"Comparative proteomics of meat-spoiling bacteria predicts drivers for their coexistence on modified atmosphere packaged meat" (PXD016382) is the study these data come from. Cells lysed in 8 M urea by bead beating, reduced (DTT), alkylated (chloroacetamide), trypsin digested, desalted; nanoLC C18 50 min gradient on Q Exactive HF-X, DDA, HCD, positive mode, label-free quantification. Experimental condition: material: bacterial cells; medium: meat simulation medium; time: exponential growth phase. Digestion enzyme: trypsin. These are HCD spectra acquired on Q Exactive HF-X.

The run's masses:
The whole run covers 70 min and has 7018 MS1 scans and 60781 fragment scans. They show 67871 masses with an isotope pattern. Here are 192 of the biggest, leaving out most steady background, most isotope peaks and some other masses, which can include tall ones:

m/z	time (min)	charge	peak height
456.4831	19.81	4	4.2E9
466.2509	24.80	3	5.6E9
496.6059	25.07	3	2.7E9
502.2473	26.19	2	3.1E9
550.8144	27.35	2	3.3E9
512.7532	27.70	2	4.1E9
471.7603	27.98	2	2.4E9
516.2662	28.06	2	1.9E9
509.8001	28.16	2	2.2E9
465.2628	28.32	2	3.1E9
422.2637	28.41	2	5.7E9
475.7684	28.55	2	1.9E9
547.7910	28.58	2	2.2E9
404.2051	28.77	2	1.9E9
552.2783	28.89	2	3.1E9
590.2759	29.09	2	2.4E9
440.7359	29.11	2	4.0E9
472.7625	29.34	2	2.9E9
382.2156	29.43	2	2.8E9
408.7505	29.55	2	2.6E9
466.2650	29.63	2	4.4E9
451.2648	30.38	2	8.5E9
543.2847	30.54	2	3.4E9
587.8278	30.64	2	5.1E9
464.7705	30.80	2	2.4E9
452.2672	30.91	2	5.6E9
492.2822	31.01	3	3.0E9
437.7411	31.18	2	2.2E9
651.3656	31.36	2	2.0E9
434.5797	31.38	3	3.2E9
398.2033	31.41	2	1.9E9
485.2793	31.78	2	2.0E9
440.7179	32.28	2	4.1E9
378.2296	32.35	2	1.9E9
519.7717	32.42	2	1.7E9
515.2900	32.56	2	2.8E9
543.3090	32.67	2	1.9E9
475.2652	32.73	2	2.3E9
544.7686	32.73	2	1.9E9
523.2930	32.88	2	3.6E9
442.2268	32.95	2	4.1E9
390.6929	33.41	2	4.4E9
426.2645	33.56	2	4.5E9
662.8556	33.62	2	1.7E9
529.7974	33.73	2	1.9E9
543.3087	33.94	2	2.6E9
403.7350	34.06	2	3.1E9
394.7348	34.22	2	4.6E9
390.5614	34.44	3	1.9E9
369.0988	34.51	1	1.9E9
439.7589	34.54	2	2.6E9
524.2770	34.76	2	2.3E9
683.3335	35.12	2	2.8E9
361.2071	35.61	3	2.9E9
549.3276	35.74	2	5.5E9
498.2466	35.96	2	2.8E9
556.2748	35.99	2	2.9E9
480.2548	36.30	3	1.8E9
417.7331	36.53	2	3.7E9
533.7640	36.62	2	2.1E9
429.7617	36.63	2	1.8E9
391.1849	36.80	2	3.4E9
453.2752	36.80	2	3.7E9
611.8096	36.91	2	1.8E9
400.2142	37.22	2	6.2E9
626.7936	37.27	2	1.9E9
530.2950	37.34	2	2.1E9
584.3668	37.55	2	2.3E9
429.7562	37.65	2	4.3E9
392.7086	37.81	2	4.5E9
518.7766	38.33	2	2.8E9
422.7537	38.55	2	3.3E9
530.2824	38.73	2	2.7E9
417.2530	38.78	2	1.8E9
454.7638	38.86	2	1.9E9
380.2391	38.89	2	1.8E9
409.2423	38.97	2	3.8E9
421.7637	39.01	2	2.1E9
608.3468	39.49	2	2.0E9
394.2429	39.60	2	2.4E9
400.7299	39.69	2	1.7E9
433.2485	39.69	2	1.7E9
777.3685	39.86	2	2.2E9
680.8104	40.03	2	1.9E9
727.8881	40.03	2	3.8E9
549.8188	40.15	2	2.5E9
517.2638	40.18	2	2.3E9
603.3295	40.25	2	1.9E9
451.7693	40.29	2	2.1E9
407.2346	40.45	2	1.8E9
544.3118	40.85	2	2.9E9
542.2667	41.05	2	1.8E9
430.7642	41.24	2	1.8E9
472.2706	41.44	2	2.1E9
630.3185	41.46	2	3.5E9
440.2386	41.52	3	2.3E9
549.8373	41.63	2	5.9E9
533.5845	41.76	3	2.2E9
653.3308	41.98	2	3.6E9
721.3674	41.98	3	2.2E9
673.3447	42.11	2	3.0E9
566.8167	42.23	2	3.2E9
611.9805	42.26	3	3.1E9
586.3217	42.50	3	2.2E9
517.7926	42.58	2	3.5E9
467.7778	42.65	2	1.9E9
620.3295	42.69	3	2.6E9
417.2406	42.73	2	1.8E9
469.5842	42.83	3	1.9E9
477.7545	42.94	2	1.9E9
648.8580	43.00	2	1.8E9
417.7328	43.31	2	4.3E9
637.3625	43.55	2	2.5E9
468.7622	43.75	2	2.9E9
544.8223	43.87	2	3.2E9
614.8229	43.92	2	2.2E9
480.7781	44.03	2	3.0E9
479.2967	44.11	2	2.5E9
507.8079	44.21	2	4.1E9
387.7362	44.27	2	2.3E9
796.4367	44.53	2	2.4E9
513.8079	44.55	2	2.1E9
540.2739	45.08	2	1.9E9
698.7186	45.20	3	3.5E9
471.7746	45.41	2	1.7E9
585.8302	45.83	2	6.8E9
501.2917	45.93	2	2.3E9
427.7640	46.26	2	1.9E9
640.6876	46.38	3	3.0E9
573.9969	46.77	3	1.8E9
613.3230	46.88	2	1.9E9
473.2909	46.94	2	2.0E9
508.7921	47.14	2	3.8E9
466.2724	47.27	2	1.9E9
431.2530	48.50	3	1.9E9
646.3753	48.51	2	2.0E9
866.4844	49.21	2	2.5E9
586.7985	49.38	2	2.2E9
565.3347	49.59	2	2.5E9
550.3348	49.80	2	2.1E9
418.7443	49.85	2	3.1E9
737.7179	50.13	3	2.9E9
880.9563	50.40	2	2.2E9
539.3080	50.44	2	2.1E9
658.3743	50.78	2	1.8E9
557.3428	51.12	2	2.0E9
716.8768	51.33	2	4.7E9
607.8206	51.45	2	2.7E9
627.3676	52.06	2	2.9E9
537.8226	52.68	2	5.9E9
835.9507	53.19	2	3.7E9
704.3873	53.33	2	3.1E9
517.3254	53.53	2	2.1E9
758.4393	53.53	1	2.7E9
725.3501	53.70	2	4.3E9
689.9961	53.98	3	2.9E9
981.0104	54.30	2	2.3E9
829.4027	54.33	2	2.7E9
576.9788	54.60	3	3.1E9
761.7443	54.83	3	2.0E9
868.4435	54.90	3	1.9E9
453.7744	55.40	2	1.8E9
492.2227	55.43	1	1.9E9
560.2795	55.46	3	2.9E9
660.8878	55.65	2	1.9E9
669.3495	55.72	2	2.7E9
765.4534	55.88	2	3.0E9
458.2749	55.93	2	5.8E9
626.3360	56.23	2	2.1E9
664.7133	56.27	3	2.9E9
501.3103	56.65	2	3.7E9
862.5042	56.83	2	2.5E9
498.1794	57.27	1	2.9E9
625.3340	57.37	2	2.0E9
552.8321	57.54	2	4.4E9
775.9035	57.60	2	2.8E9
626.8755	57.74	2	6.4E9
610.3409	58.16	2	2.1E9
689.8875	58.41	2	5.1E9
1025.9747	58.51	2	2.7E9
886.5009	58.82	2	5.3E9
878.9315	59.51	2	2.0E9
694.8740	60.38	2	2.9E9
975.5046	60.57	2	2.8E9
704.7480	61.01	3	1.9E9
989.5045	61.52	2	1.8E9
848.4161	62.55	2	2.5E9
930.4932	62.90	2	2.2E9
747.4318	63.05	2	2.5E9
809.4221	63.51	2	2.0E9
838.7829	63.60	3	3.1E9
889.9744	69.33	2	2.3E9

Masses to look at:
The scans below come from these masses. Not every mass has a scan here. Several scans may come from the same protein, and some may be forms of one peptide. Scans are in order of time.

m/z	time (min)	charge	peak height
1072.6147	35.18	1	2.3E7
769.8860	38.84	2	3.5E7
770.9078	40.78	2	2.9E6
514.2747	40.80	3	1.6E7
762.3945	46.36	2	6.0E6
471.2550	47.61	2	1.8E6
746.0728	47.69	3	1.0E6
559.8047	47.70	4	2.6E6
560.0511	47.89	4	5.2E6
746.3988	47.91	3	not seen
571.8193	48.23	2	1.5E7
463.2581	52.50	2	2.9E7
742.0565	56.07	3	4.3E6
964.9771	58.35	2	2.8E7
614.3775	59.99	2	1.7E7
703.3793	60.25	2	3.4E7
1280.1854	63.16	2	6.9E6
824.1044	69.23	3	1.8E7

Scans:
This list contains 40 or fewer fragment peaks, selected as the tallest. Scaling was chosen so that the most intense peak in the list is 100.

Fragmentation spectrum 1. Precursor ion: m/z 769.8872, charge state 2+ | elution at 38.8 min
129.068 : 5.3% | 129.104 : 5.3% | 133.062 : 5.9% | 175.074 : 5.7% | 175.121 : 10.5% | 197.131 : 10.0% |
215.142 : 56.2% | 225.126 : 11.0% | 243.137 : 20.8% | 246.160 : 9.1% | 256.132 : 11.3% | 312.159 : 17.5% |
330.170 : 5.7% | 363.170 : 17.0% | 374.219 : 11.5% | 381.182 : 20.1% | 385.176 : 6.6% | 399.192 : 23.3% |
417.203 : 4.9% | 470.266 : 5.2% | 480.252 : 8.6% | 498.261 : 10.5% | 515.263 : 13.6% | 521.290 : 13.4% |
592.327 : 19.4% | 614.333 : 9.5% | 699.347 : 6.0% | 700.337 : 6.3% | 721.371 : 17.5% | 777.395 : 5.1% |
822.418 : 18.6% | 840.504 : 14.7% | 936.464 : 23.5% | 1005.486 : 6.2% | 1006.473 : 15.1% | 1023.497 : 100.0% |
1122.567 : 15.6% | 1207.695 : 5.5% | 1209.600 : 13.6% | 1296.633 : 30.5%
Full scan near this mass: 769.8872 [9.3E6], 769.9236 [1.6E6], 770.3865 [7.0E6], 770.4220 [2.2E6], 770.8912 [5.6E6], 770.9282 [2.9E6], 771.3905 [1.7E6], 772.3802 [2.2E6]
Marked peaks:
mz,ion
175.074,int. SS
175.121,y1
215.142,a2
225.126,b2-H2O
243.137,b2
246.160,y2
312.159,b3-H2O
330.170,b3
374.219,y3
399.192,b4-H2O
417.203,b4
498.261,b5-H2O
521.290,y4
592.327,y5
721.371,y6
822.418,y7
936.464,y8
1005.486,y9-H2O
1006.473,y9-NH3
1023.497,y9
1122.567,y10
1209.600,y11
1296.633,y12
Ranking:
* EISSVSNTEAFQAR, probability 0.99

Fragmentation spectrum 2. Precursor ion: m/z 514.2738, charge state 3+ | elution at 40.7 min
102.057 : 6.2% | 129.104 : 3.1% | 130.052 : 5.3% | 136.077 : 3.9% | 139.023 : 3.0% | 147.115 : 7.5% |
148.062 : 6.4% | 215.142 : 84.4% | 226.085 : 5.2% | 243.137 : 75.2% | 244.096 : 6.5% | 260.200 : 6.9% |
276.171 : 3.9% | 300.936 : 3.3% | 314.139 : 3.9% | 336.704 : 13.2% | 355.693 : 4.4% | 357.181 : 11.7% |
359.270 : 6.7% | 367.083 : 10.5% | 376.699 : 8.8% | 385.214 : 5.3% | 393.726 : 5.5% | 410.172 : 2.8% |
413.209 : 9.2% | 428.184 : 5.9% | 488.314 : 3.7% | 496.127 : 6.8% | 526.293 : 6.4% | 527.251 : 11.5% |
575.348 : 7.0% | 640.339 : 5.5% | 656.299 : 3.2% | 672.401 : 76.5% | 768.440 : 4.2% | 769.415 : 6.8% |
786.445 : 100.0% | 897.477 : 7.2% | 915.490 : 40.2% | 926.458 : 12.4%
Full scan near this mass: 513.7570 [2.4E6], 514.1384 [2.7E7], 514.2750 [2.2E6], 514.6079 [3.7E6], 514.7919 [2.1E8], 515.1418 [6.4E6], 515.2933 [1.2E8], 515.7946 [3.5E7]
Marked peaks:
mz,ion
136.077,immonium Y
276.171,y2
Ranking:
* QHNIPGLYQVDTR, probability 0.45

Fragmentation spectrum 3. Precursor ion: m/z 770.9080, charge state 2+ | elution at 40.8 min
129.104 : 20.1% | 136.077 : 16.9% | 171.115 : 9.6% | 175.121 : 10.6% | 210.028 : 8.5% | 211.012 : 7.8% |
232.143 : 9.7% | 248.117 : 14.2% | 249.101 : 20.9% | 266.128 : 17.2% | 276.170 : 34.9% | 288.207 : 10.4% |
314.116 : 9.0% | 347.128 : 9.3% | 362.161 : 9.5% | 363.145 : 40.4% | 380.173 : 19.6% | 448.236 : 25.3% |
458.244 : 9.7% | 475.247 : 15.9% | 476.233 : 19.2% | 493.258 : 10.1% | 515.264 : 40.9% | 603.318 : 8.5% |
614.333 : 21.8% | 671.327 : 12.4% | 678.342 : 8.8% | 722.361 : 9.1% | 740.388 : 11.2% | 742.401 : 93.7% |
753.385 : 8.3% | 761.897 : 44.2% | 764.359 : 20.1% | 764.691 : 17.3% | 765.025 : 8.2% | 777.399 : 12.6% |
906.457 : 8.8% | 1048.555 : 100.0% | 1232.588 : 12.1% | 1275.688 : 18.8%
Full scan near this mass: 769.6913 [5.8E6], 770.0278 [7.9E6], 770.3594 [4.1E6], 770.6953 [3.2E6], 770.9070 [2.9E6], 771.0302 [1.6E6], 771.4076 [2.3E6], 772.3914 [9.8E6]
Marked peaks:
mz,ion
136.077,immonium Y
171.115,int. GL
175.121,y1
248.117,b2-H2O
249.101,b2-NH3
266.128,b2
276.170,y2
362.161,b3-H2O
363.145,b3-NH3
380.173,b3
475.247,b4-H2O
476.233,b4-NH3
493.258,b4
761.897,prec-H2O(2+)
906.457,b8-NH3
1048.555,y9
1275.688,y11
Ranking:
* QHNIPGLYQVDTR, probability 0.90
Further peaks fit a co-eluting peptide: QWM[+15.9949]EEVKEPNDQYVGPEGR/3 at m/z 769.70, with y2 232.143, y4 458.244, y5 515.264, y6 614.333, y7 777.399

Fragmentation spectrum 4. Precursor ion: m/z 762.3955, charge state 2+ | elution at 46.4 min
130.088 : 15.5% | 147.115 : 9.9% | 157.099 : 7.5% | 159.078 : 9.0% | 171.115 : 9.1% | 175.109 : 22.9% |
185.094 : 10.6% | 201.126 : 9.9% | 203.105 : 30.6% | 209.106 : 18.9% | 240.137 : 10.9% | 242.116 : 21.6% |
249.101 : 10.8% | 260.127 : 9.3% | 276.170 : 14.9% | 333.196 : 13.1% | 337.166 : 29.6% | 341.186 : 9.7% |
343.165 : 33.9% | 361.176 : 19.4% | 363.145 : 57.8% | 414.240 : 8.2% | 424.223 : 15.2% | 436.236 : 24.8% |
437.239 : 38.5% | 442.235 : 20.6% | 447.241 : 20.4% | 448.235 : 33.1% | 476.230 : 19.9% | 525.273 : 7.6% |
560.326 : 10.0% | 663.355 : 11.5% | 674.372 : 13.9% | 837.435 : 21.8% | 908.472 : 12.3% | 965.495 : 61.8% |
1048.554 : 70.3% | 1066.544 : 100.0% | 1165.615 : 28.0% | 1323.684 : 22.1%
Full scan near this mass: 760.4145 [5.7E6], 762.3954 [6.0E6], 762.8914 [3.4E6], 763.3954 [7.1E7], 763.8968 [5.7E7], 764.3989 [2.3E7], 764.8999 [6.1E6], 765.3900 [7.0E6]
Compared with scan 3, this peptide measures about 17.03 Da lighter. Shared peaks include that scan's y2 and y9. Moved by the same mass: scan 3's b2 to 249.101, b3 to 363.145, b4 to 476.230.
Marked peaks:
mz,ion
249.101,b2
276.170,y2
363.145,b3
448.235,a4
476.230,b4
1048.554,y9
Ranking:
* [-17.0265]-QHNIPGLYQVDTR, probability 0.90
Further peaks fit a co-eluting peptide: TTGTVTGAYNLNWK/2 at m/z 763.39, with y1 147.115, b2 203.105, b3 260.127, y2 333.196, b4 361.176, y3 447.241, y4 560.326, y5 674.372, y6 837.435, y7 908.472, y8 965.495, y9 1066.544, y10 1165.615, y12 1323.684

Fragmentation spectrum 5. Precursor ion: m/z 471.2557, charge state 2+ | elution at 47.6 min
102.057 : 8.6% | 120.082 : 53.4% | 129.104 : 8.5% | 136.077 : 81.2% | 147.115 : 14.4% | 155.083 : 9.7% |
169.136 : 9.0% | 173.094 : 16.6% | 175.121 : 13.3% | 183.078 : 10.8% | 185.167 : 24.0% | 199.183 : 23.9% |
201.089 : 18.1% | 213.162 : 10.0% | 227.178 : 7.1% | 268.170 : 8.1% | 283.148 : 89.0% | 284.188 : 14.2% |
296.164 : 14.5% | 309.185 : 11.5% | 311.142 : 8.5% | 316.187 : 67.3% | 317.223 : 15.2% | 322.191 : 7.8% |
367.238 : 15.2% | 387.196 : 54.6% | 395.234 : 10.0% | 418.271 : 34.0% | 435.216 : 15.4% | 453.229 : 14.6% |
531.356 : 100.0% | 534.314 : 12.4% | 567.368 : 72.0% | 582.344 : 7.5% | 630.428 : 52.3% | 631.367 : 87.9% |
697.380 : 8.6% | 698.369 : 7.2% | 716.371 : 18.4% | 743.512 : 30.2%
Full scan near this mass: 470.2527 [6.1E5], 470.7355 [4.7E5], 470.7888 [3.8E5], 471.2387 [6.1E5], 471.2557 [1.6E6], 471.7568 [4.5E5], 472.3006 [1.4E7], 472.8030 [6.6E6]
Marked peaks:
mz,ion
120.082,immonium F
136.077,immonium Y
175.121,y1
283.148,a2
284.188,y5-CH4SO(2+)
311.142,b2
316.187,y5(2+)
534.314,y4
567.368,y5-CH4SO
631.367,y5
Ranking:
* YFPVM[+15.9949]LR, probability 0.95

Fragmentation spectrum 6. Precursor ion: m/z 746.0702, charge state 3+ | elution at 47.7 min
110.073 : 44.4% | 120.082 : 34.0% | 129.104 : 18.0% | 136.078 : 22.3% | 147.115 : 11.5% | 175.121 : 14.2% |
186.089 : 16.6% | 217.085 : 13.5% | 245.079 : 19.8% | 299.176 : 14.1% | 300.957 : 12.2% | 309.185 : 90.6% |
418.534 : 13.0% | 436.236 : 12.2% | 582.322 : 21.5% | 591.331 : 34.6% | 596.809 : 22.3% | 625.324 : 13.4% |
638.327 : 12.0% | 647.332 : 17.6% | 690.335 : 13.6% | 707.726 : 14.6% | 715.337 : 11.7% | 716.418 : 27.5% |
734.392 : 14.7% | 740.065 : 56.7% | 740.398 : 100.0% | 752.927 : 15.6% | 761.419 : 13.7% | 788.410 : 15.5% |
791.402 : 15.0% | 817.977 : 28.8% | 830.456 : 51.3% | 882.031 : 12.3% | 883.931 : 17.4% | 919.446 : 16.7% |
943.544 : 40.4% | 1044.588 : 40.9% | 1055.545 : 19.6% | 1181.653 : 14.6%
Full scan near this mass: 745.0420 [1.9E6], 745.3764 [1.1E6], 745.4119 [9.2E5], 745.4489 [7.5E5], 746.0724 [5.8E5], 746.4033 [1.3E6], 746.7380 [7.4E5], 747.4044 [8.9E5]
Marked peaks:
mz,ion
110.073,immonium H
175.121,y1
217.085,a2
245.079,b2
582.322,y12-H2O(2+)
591.331,y12(2+)
596.809,b10(2+)
638.327,b11-H2O(2+)
647.332,b11(2+)
707.726,y20(3+)
715.337,b6
716.418,y8
740.065,prec-H2O(3+)
740.398,prec-NH3(3+)
752.927,y15-NH3(2+)
817.977,y16(2+)
830.456,y9
882.031,y17(2+)
943.544,y10
1044.588,y11
1055.545,b9
1181.653,y12
Ranking:
* DEDNKLQLVHTLNGSGLAVGR, probability 0.99

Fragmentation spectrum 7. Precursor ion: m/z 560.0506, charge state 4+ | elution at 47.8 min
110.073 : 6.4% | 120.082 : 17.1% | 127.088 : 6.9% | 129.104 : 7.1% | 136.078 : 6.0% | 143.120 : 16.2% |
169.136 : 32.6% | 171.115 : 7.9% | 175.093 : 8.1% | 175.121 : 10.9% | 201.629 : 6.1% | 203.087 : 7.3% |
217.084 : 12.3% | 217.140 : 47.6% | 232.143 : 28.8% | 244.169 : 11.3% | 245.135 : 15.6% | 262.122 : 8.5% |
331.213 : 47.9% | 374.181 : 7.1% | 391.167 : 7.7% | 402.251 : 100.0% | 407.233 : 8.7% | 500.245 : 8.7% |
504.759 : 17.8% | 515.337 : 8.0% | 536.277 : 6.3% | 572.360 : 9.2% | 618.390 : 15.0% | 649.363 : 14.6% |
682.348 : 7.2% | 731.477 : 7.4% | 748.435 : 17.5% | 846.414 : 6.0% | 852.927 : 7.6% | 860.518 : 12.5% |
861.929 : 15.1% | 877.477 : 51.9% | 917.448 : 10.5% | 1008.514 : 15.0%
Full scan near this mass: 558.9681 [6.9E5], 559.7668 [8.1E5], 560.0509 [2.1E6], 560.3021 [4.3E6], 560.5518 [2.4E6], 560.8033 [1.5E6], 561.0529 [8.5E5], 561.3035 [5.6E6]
Marked peaks:
mz,ion
110.073,immonium H
175.121,y1
201.629,y4(2+)
217.084,a2
232.143,y2
331.213,y3
402.251,y4
515.337,y5
572.360,y6
852.927,b16-H2O(2+)
861.929,b16(2+)
Ranking:
* DEDNKLQLVHTLN[+0.9840]GSGLAVGR, probability 0.55
* DEDN[+0.9840]KLQLVHTLNGSGLAVGR, probability 0.15
The site of the modification is ambiguous.

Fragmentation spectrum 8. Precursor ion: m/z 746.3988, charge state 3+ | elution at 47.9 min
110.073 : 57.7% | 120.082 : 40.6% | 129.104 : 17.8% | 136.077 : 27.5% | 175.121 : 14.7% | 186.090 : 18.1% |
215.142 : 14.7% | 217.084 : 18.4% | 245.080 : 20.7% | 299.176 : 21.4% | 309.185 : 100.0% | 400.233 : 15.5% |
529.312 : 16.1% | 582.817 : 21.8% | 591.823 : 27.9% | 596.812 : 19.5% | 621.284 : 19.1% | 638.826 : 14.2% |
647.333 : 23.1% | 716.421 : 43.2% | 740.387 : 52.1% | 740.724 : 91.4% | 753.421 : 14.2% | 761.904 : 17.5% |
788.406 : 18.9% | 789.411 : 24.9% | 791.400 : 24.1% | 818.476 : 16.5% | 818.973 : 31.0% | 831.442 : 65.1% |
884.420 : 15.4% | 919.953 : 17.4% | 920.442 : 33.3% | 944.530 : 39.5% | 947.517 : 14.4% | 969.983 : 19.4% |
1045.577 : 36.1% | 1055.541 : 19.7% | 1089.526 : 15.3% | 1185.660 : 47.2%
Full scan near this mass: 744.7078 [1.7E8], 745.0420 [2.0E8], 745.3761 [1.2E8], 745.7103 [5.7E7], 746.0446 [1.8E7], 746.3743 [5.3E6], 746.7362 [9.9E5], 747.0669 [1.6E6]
Against scan 6, the neutral mass is about 0.99 Da heavier. The peaks in common include scan 6's b2, b9, b10(2+), b11(2+), y1 and y8. Moved by the same mass, divided by the ion's charge: that scan's y9 to 831.442, y10 to 944.530, y11 to 1045.577, y12(2+) to 591.823, y16(2+) to 818.476.
Marked peaks:
mz,ion
110.073,immonium H
175.121,y1
215.142,int. TL
217.084,a2
245.080,b2
582.817,y12-H2O(2+)
591.823,y12(2+)
596.812,b10(2+)
638.826,b11-NH3(2+)
647.333,b11(2+)
716.421,y8
740.724,prec-NH3(3+)
753.421,y15-NH3(2+)
818.476,y16(2+)
818.973,y16(2+) 13C
831.442,y9
944.530,y10
1045.577,y11
1055.541,b9
Ranking:
* DEDNKLQLVHTLN[+0.9840]GSGLAVGR, probability 0.90

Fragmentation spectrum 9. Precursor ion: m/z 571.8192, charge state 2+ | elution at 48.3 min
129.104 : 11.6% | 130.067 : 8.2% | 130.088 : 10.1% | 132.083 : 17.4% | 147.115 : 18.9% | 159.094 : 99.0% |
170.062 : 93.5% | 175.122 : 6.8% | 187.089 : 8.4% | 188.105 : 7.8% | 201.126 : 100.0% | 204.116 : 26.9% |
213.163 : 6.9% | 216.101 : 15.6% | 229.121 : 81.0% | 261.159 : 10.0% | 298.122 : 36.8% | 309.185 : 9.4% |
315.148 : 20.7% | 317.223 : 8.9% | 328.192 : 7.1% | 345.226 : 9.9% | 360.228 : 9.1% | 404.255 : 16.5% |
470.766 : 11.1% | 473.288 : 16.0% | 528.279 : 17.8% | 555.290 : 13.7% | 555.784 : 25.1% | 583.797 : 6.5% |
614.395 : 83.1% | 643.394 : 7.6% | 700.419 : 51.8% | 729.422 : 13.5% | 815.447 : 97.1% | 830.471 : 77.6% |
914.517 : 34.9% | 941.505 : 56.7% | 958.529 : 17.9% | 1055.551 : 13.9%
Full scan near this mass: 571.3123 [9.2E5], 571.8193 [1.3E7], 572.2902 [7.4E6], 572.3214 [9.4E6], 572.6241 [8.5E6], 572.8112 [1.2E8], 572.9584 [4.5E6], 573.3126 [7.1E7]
Marked peaks:
mz,ion
175.122,y1
201.126,a2
229.121,b2
328.192,b3
345.226,y3
473.288,y4
643.394,y6
700.419,y7
815.447,y8
914.517,y9
Ranking:
* DLVDGAVQGLR, probability 0.99
Further peaks fit a co-eluting peptide: WQTDPLSGIK/2 at m/z 572.81, with y1 147.115, b2 315.148, y3 317.223, y4 404.255, y6 614.395, y7 729.422, y8 830.471, y9 958.529

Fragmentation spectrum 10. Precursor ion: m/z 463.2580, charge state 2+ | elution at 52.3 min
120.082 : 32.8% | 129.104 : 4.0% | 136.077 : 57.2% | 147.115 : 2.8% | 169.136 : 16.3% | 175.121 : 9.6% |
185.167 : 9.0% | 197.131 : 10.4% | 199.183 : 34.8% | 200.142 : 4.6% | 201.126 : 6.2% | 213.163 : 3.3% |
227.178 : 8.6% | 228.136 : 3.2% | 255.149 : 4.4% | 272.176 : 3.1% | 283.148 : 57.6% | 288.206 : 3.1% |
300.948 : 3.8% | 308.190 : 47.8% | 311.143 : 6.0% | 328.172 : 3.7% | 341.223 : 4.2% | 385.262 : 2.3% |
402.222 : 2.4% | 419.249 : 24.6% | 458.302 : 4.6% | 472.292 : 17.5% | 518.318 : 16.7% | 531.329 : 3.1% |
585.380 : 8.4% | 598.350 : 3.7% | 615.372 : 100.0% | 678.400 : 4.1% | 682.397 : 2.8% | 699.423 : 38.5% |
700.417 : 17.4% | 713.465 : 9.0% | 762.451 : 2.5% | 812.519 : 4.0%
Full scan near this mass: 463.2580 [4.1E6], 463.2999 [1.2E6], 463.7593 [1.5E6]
Against scan 5, this peptide measures about 16.00 Da lighter. The peaks in common include that scan's b2 and y1. Shifted by that mass, divided by the ion's charge: that scan's y4 to 518.318, y5 to 615.372, y5(2+) to 308.190.
Marked peaks:
mz,ion
120.082,immonium F
136.077,immonium Y
169.136,int. PV-CO
175.121,y1
197.131,int. PV
283.148,a2
288.206,y2
308.190,y5(2+)
311.143,b2
328.172,int. PVM
402.222,y3-NH3
419.249,y3
518.318,y4
598.350,y5-NH3
615.372,y5
Ranking:
* YFPVMLR, probability 0.99

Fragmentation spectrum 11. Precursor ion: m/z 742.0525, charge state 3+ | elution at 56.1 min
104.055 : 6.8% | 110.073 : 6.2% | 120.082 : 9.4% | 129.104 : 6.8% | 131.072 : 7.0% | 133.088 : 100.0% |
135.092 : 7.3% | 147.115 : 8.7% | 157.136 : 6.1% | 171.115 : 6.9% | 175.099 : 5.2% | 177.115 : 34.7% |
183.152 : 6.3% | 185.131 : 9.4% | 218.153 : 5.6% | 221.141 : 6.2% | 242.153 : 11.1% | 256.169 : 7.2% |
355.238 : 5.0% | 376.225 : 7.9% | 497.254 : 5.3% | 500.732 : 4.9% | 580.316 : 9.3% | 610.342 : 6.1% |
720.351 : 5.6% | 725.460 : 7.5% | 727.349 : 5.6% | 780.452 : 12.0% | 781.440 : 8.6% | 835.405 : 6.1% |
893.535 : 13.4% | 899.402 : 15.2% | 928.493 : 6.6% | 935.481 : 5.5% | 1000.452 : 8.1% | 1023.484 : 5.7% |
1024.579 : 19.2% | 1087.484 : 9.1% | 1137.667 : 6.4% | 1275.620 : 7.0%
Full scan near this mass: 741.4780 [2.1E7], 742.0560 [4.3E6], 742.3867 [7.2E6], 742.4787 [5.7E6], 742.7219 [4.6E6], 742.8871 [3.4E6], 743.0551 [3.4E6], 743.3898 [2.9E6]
Marked peaks:
mz,ion
104.055,immonium M
110.073,immonium H
120.082,immonium F
129.104,y1-H2O
147.115,y1
171.115,b2
218.153,y2
376.225,y4
497.254,int. PYHV
500.732,y10(2+)
580.316,y6
610.342,int. PYHVI
727.349,y7
780.452,b7
835.405,y9-CH4SO
893.535,b8
899.402,y9
1000.452,y10
1023.484,y11-CH4SO
1024.579,b9
1087.484,y11
1137.667,b10
Ranking:
* LGLPYHVIMLSTGDM[+15.9949]GFSAAK, probability 0.99

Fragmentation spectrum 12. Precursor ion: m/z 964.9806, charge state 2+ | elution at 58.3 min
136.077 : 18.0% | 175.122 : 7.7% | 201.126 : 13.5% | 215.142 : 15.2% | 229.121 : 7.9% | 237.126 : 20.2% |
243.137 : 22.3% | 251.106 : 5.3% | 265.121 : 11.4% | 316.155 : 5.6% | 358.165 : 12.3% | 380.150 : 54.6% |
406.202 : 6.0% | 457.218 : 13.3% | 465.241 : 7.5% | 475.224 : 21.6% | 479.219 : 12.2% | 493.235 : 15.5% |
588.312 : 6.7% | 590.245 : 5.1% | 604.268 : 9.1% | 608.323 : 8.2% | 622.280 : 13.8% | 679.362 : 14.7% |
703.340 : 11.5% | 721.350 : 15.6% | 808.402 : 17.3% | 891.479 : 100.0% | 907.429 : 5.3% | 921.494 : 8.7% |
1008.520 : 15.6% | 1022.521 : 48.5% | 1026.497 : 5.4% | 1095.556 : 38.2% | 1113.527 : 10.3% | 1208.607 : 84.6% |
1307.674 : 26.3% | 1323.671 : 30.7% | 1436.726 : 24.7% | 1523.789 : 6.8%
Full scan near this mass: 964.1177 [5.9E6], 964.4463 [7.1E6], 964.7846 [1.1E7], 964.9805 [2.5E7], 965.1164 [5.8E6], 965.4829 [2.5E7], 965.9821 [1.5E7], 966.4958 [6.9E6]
Marked peaks:
mz,ion
136.077,immonium Y
175.122,y1
201.126,int. SL
229.121,int. DI
237.126,a2
265.121,b2
358.165,int. DIE
380.150,b3
465.241,a4
475.224,b4-H2O
493.235,b4
604.268,b5-H2O
622.280,b5
703.340,b6-H2O
721.350,b6
891.479,y7
907.429,b7
1022.521,y8
1208.607,y9
1307.674,y10
1436.726,y11
Ranking:
* TYDIEVWMPQQSLYR, probability 0.99
Further peaks fit a co-eluting peptide: EIYSIDISSLEAGTQFR/2 at m/z 965.00, with b2 243.137, b3 406.202, y5 608.323, y6 679.362, y7 808.402, y8 921.494, y9 1008.520, y10 1095.556, y12 1323.671, y14 1523.789

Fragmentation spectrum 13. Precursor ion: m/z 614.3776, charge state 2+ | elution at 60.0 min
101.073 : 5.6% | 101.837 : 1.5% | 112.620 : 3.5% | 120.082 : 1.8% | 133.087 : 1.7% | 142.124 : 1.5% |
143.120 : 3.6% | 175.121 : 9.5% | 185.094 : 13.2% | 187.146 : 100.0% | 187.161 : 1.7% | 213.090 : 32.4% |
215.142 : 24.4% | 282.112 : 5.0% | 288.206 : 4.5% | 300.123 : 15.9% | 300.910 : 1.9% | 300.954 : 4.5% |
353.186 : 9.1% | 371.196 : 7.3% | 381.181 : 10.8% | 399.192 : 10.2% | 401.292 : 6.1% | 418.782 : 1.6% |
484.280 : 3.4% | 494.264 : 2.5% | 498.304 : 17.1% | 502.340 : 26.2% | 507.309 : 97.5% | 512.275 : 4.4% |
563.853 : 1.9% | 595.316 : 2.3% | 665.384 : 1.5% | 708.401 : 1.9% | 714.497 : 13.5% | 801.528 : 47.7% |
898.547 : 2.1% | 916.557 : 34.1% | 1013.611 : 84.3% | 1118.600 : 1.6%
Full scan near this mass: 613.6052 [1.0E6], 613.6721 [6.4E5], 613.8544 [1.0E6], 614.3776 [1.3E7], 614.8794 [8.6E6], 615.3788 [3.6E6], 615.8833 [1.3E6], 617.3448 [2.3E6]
Marked peaks:
mz,ion
175.121,y1
185.094,int. PD-CO
187.146,a2
213.090,int. PD
215.142,b2
282.112,int. PDS-H2O
288.206,y2
300.123,int. PDS
399.192,int. PDSV
401.292,y3
498.304,y9-H2O(2+)
502.340,y4
507.309,y9(2+)
512.275,int. PDSVL
563.853,y10(2+)
595.316,b6-H2O
708.401,b7-H2O
714.497,y6
801.528,y7
898.547,y8-H2O
916.557,y8
1013.611,y9
Ranking:
* TLPDSVLTLIR, probability 0.99

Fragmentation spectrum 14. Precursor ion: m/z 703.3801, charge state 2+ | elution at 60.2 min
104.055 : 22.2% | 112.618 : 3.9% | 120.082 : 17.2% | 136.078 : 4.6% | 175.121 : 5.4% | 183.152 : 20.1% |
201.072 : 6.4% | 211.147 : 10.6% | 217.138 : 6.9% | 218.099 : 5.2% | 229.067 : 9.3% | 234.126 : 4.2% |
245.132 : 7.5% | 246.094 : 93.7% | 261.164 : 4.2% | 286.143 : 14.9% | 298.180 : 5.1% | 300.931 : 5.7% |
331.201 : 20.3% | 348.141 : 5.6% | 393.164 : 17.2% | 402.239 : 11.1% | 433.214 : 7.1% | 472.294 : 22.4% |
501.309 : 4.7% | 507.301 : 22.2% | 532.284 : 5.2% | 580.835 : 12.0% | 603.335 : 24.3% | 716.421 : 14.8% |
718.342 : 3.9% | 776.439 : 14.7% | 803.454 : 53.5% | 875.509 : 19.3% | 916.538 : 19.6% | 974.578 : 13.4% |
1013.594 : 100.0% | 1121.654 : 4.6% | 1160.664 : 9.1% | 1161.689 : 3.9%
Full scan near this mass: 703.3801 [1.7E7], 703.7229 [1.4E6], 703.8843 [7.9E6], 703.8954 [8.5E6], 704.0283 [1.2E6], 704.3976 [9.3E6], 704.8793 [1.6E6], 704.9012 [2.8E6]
Marked peaks:
mz,ion
104.055,immonium M
120.082,immonium F
175.121,y1
183.152,int. PI-CO
211.147,int. PI
217.138,int. FP-CO
218.099,a2
229.067,b2-NH3
245.132,int. FP
246.094,b2
298.180,int. PIS
393.164,b3
472.294,y4
507.301,y9(2+)
580.835,y10(2+)
603.335,y5
716.421,y6
803.454,y7
916.538,y8
1013.594,y9
1160.664,y10
Ranking:
* MNFPISIMPTVR, probability 0.99
Further peaks fit a co-eluting peptide: GDLFVVFQVAPSK/2 at m/z 703.90, with b3 286.143, y3 331.201, y4 402.239, b4 433.214, y5 501.309, b5 532.284, y7 776.439, y8 875.509, y9 974.578, y10 1121.654

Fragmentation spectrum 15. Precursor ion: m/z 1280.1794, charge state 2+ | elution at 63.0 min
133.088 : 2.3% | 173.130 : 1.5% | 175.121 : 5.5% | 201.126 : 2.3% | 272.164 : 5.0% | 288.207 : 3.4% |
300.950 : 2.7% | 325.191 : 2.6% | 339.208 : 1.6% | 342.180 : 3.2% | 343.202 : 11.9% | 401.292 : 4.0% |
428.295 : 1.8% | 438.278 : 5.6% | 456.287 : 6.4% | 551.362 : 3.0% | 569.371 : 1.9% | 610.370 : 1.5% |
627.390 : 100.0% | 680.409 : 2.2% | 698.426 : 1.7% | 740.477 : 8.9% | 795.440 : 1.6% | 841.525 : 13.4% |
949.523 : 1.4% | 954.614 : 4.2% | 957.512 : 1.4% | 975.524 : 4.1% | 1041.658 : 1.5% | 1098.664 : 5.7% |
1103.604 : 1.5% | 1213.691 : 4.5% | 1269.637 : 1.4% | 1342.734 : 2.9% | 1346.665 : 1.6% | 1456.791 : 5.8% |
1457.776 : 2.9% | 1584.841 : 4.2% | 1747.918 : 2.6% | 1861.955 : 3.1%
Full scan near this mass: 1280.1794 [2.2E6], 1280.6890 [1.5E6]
Marked peaks:
mz,ion
173.130,a2
175.121,y1
201.126,b2
272.164,b3
288.207,y2
325.191,b4-H2O
343.202,b4
401.292,y3
428.295,a5
438.278,b5-H2O
456.287,b5
551.362,b6-H2O
569.371,b6
627.390,y5
680.409,b7-H2O
740.477,y6
795.440,b8-NH3
841.525,y7
954.614,y8
957.512,b9-H2O
975.524,b9
1098.664,y10
1213.691,y11
1342.734,y12
1346.665,b12
1456.791,y13
1584.841,y14
1747.918,y15
1861.955,y16
Ranking:
* TVAAILENYQNEDGSITIPEILR, probability 0.99

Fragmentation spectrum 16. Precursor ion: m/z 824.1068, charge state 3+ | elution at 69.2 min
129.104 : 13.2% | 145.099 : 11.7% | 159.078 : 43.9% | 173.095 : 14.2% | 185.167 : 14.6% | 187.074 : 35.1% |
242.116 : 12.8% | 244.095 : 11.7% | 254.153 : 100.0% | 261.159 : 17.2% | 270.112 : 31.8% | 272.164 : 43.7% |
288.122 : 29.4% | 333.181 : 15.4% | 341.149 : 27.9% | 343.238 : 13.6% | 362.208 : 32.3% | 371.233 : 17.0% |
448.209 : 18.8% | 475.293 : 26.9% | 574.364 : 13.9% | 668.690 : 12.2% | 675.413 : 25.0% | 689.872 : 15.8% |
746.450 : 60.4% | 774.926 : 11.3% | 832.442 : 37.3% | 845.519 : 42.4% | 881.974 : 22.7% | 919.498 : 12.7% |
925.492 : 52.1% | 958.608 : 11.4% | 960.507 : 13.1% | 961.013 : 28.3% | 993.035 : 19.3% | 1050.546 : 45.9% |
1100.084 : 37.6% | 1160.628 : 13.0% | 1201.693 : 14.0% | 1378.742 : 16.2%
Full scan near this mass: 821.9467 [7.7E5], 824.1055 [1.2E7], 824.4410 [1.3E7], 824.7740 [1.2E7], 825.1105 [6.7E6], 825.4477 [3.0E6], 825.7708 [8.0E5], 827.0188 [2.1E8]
Marked peaks:
mz,ion
129.104,y1-H2O
159.078,b2
173.095,y3-NH3(2+)
187.074,int. AD
244.095,int. DQ
254.153,b3-H2O
261.159,y2
272.164,b3
343.238,a4
362.208,y3
371.233,b4
475.293,y4
574.364,y5
675.413,y6
746.450,y7
845.519,y8
919.498,y17(2+)
958.608,y9
993.035,y18(2+)
1050.546,y19(2+)
1100.084,y20(2+)
1201.693,y11
Ranking:
* ASIVDFADEHAIDQLVATVLTNK, probability 0.99

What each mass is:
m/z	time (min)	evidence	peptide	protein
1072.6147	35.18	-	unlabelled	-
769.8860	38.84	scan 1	EISSVSNTEAFQAR	serS
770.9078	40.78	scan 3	QHNIPGLYQVDTR	carA
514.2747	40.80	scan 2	QHNIPGLYQVDTR (only a guess)	carA, if the peptide is right
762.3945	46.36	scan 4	[-17.0265]-QHNIPGLYQVDTR	carA
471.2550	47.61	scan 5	YFPVM[+15.9949]LR	ABC transporter permease (A0ABS7V380)
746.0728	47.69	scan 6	DEDNKLQLVHTLNGSGLAVGR	serS
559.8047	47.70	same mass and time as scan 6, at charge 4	DEDNKLQLVHTLNGSGLAVGR	serS
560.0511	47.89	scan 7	DEDNKLQLVHTLN[+0.9840]GSGLAVGR (uncertain)	serS, if the peptide is right
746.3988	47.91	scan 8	DEDNKLQLVHTLN[+0.9840]GSGLAVGR	serS
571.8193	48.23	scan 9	DLVDGAVQGLR	carA
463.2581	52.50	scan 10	YFPVMLR	ABC transporter permease (A0ABS7V380)
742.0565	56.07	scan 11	LGLPYHVIMLSTGDM[+15.9949]GFSAAK	serS
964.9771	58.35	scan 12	TYDIEVWMPQQSLYR	serS
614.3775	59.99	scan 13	TLPDSVLTLIR	carA
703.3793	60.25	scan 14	MNFPISIMPTVR	ABC transporter permease (A0ABS7V380)
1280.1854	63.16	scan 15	TVAAILENYQNEDGSITIPEILR	serS
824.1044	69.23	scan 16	ASIVDFADEHAIDQLVATVLTNK	carA

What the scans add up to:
- Scans 1, 6, 8, 11, 12 and 15: 5 peptides of Serine--tRNA ligase (serS, A0AB35FZY3). These scans cover residues 321-370 and 378-421 of its 436 residues. Scan 7 may belong here too.
- Scans 3, 4, 9, 13 and 16: 4 peptides of Carbamoyl phosphate synthase small chain (carA, A0AB35FX34). These scans cover residues 102-114, 128-150, 223-233 and 308-318 of its 360 residues. Scan 2 may belong here too.
- Scans 5, 10 and 14: 2 peptides of ABC transporter permease (KIJ07_03205, A0ABS7V380). These scans cover residues 14-20 and 105-116 of its 271 residues.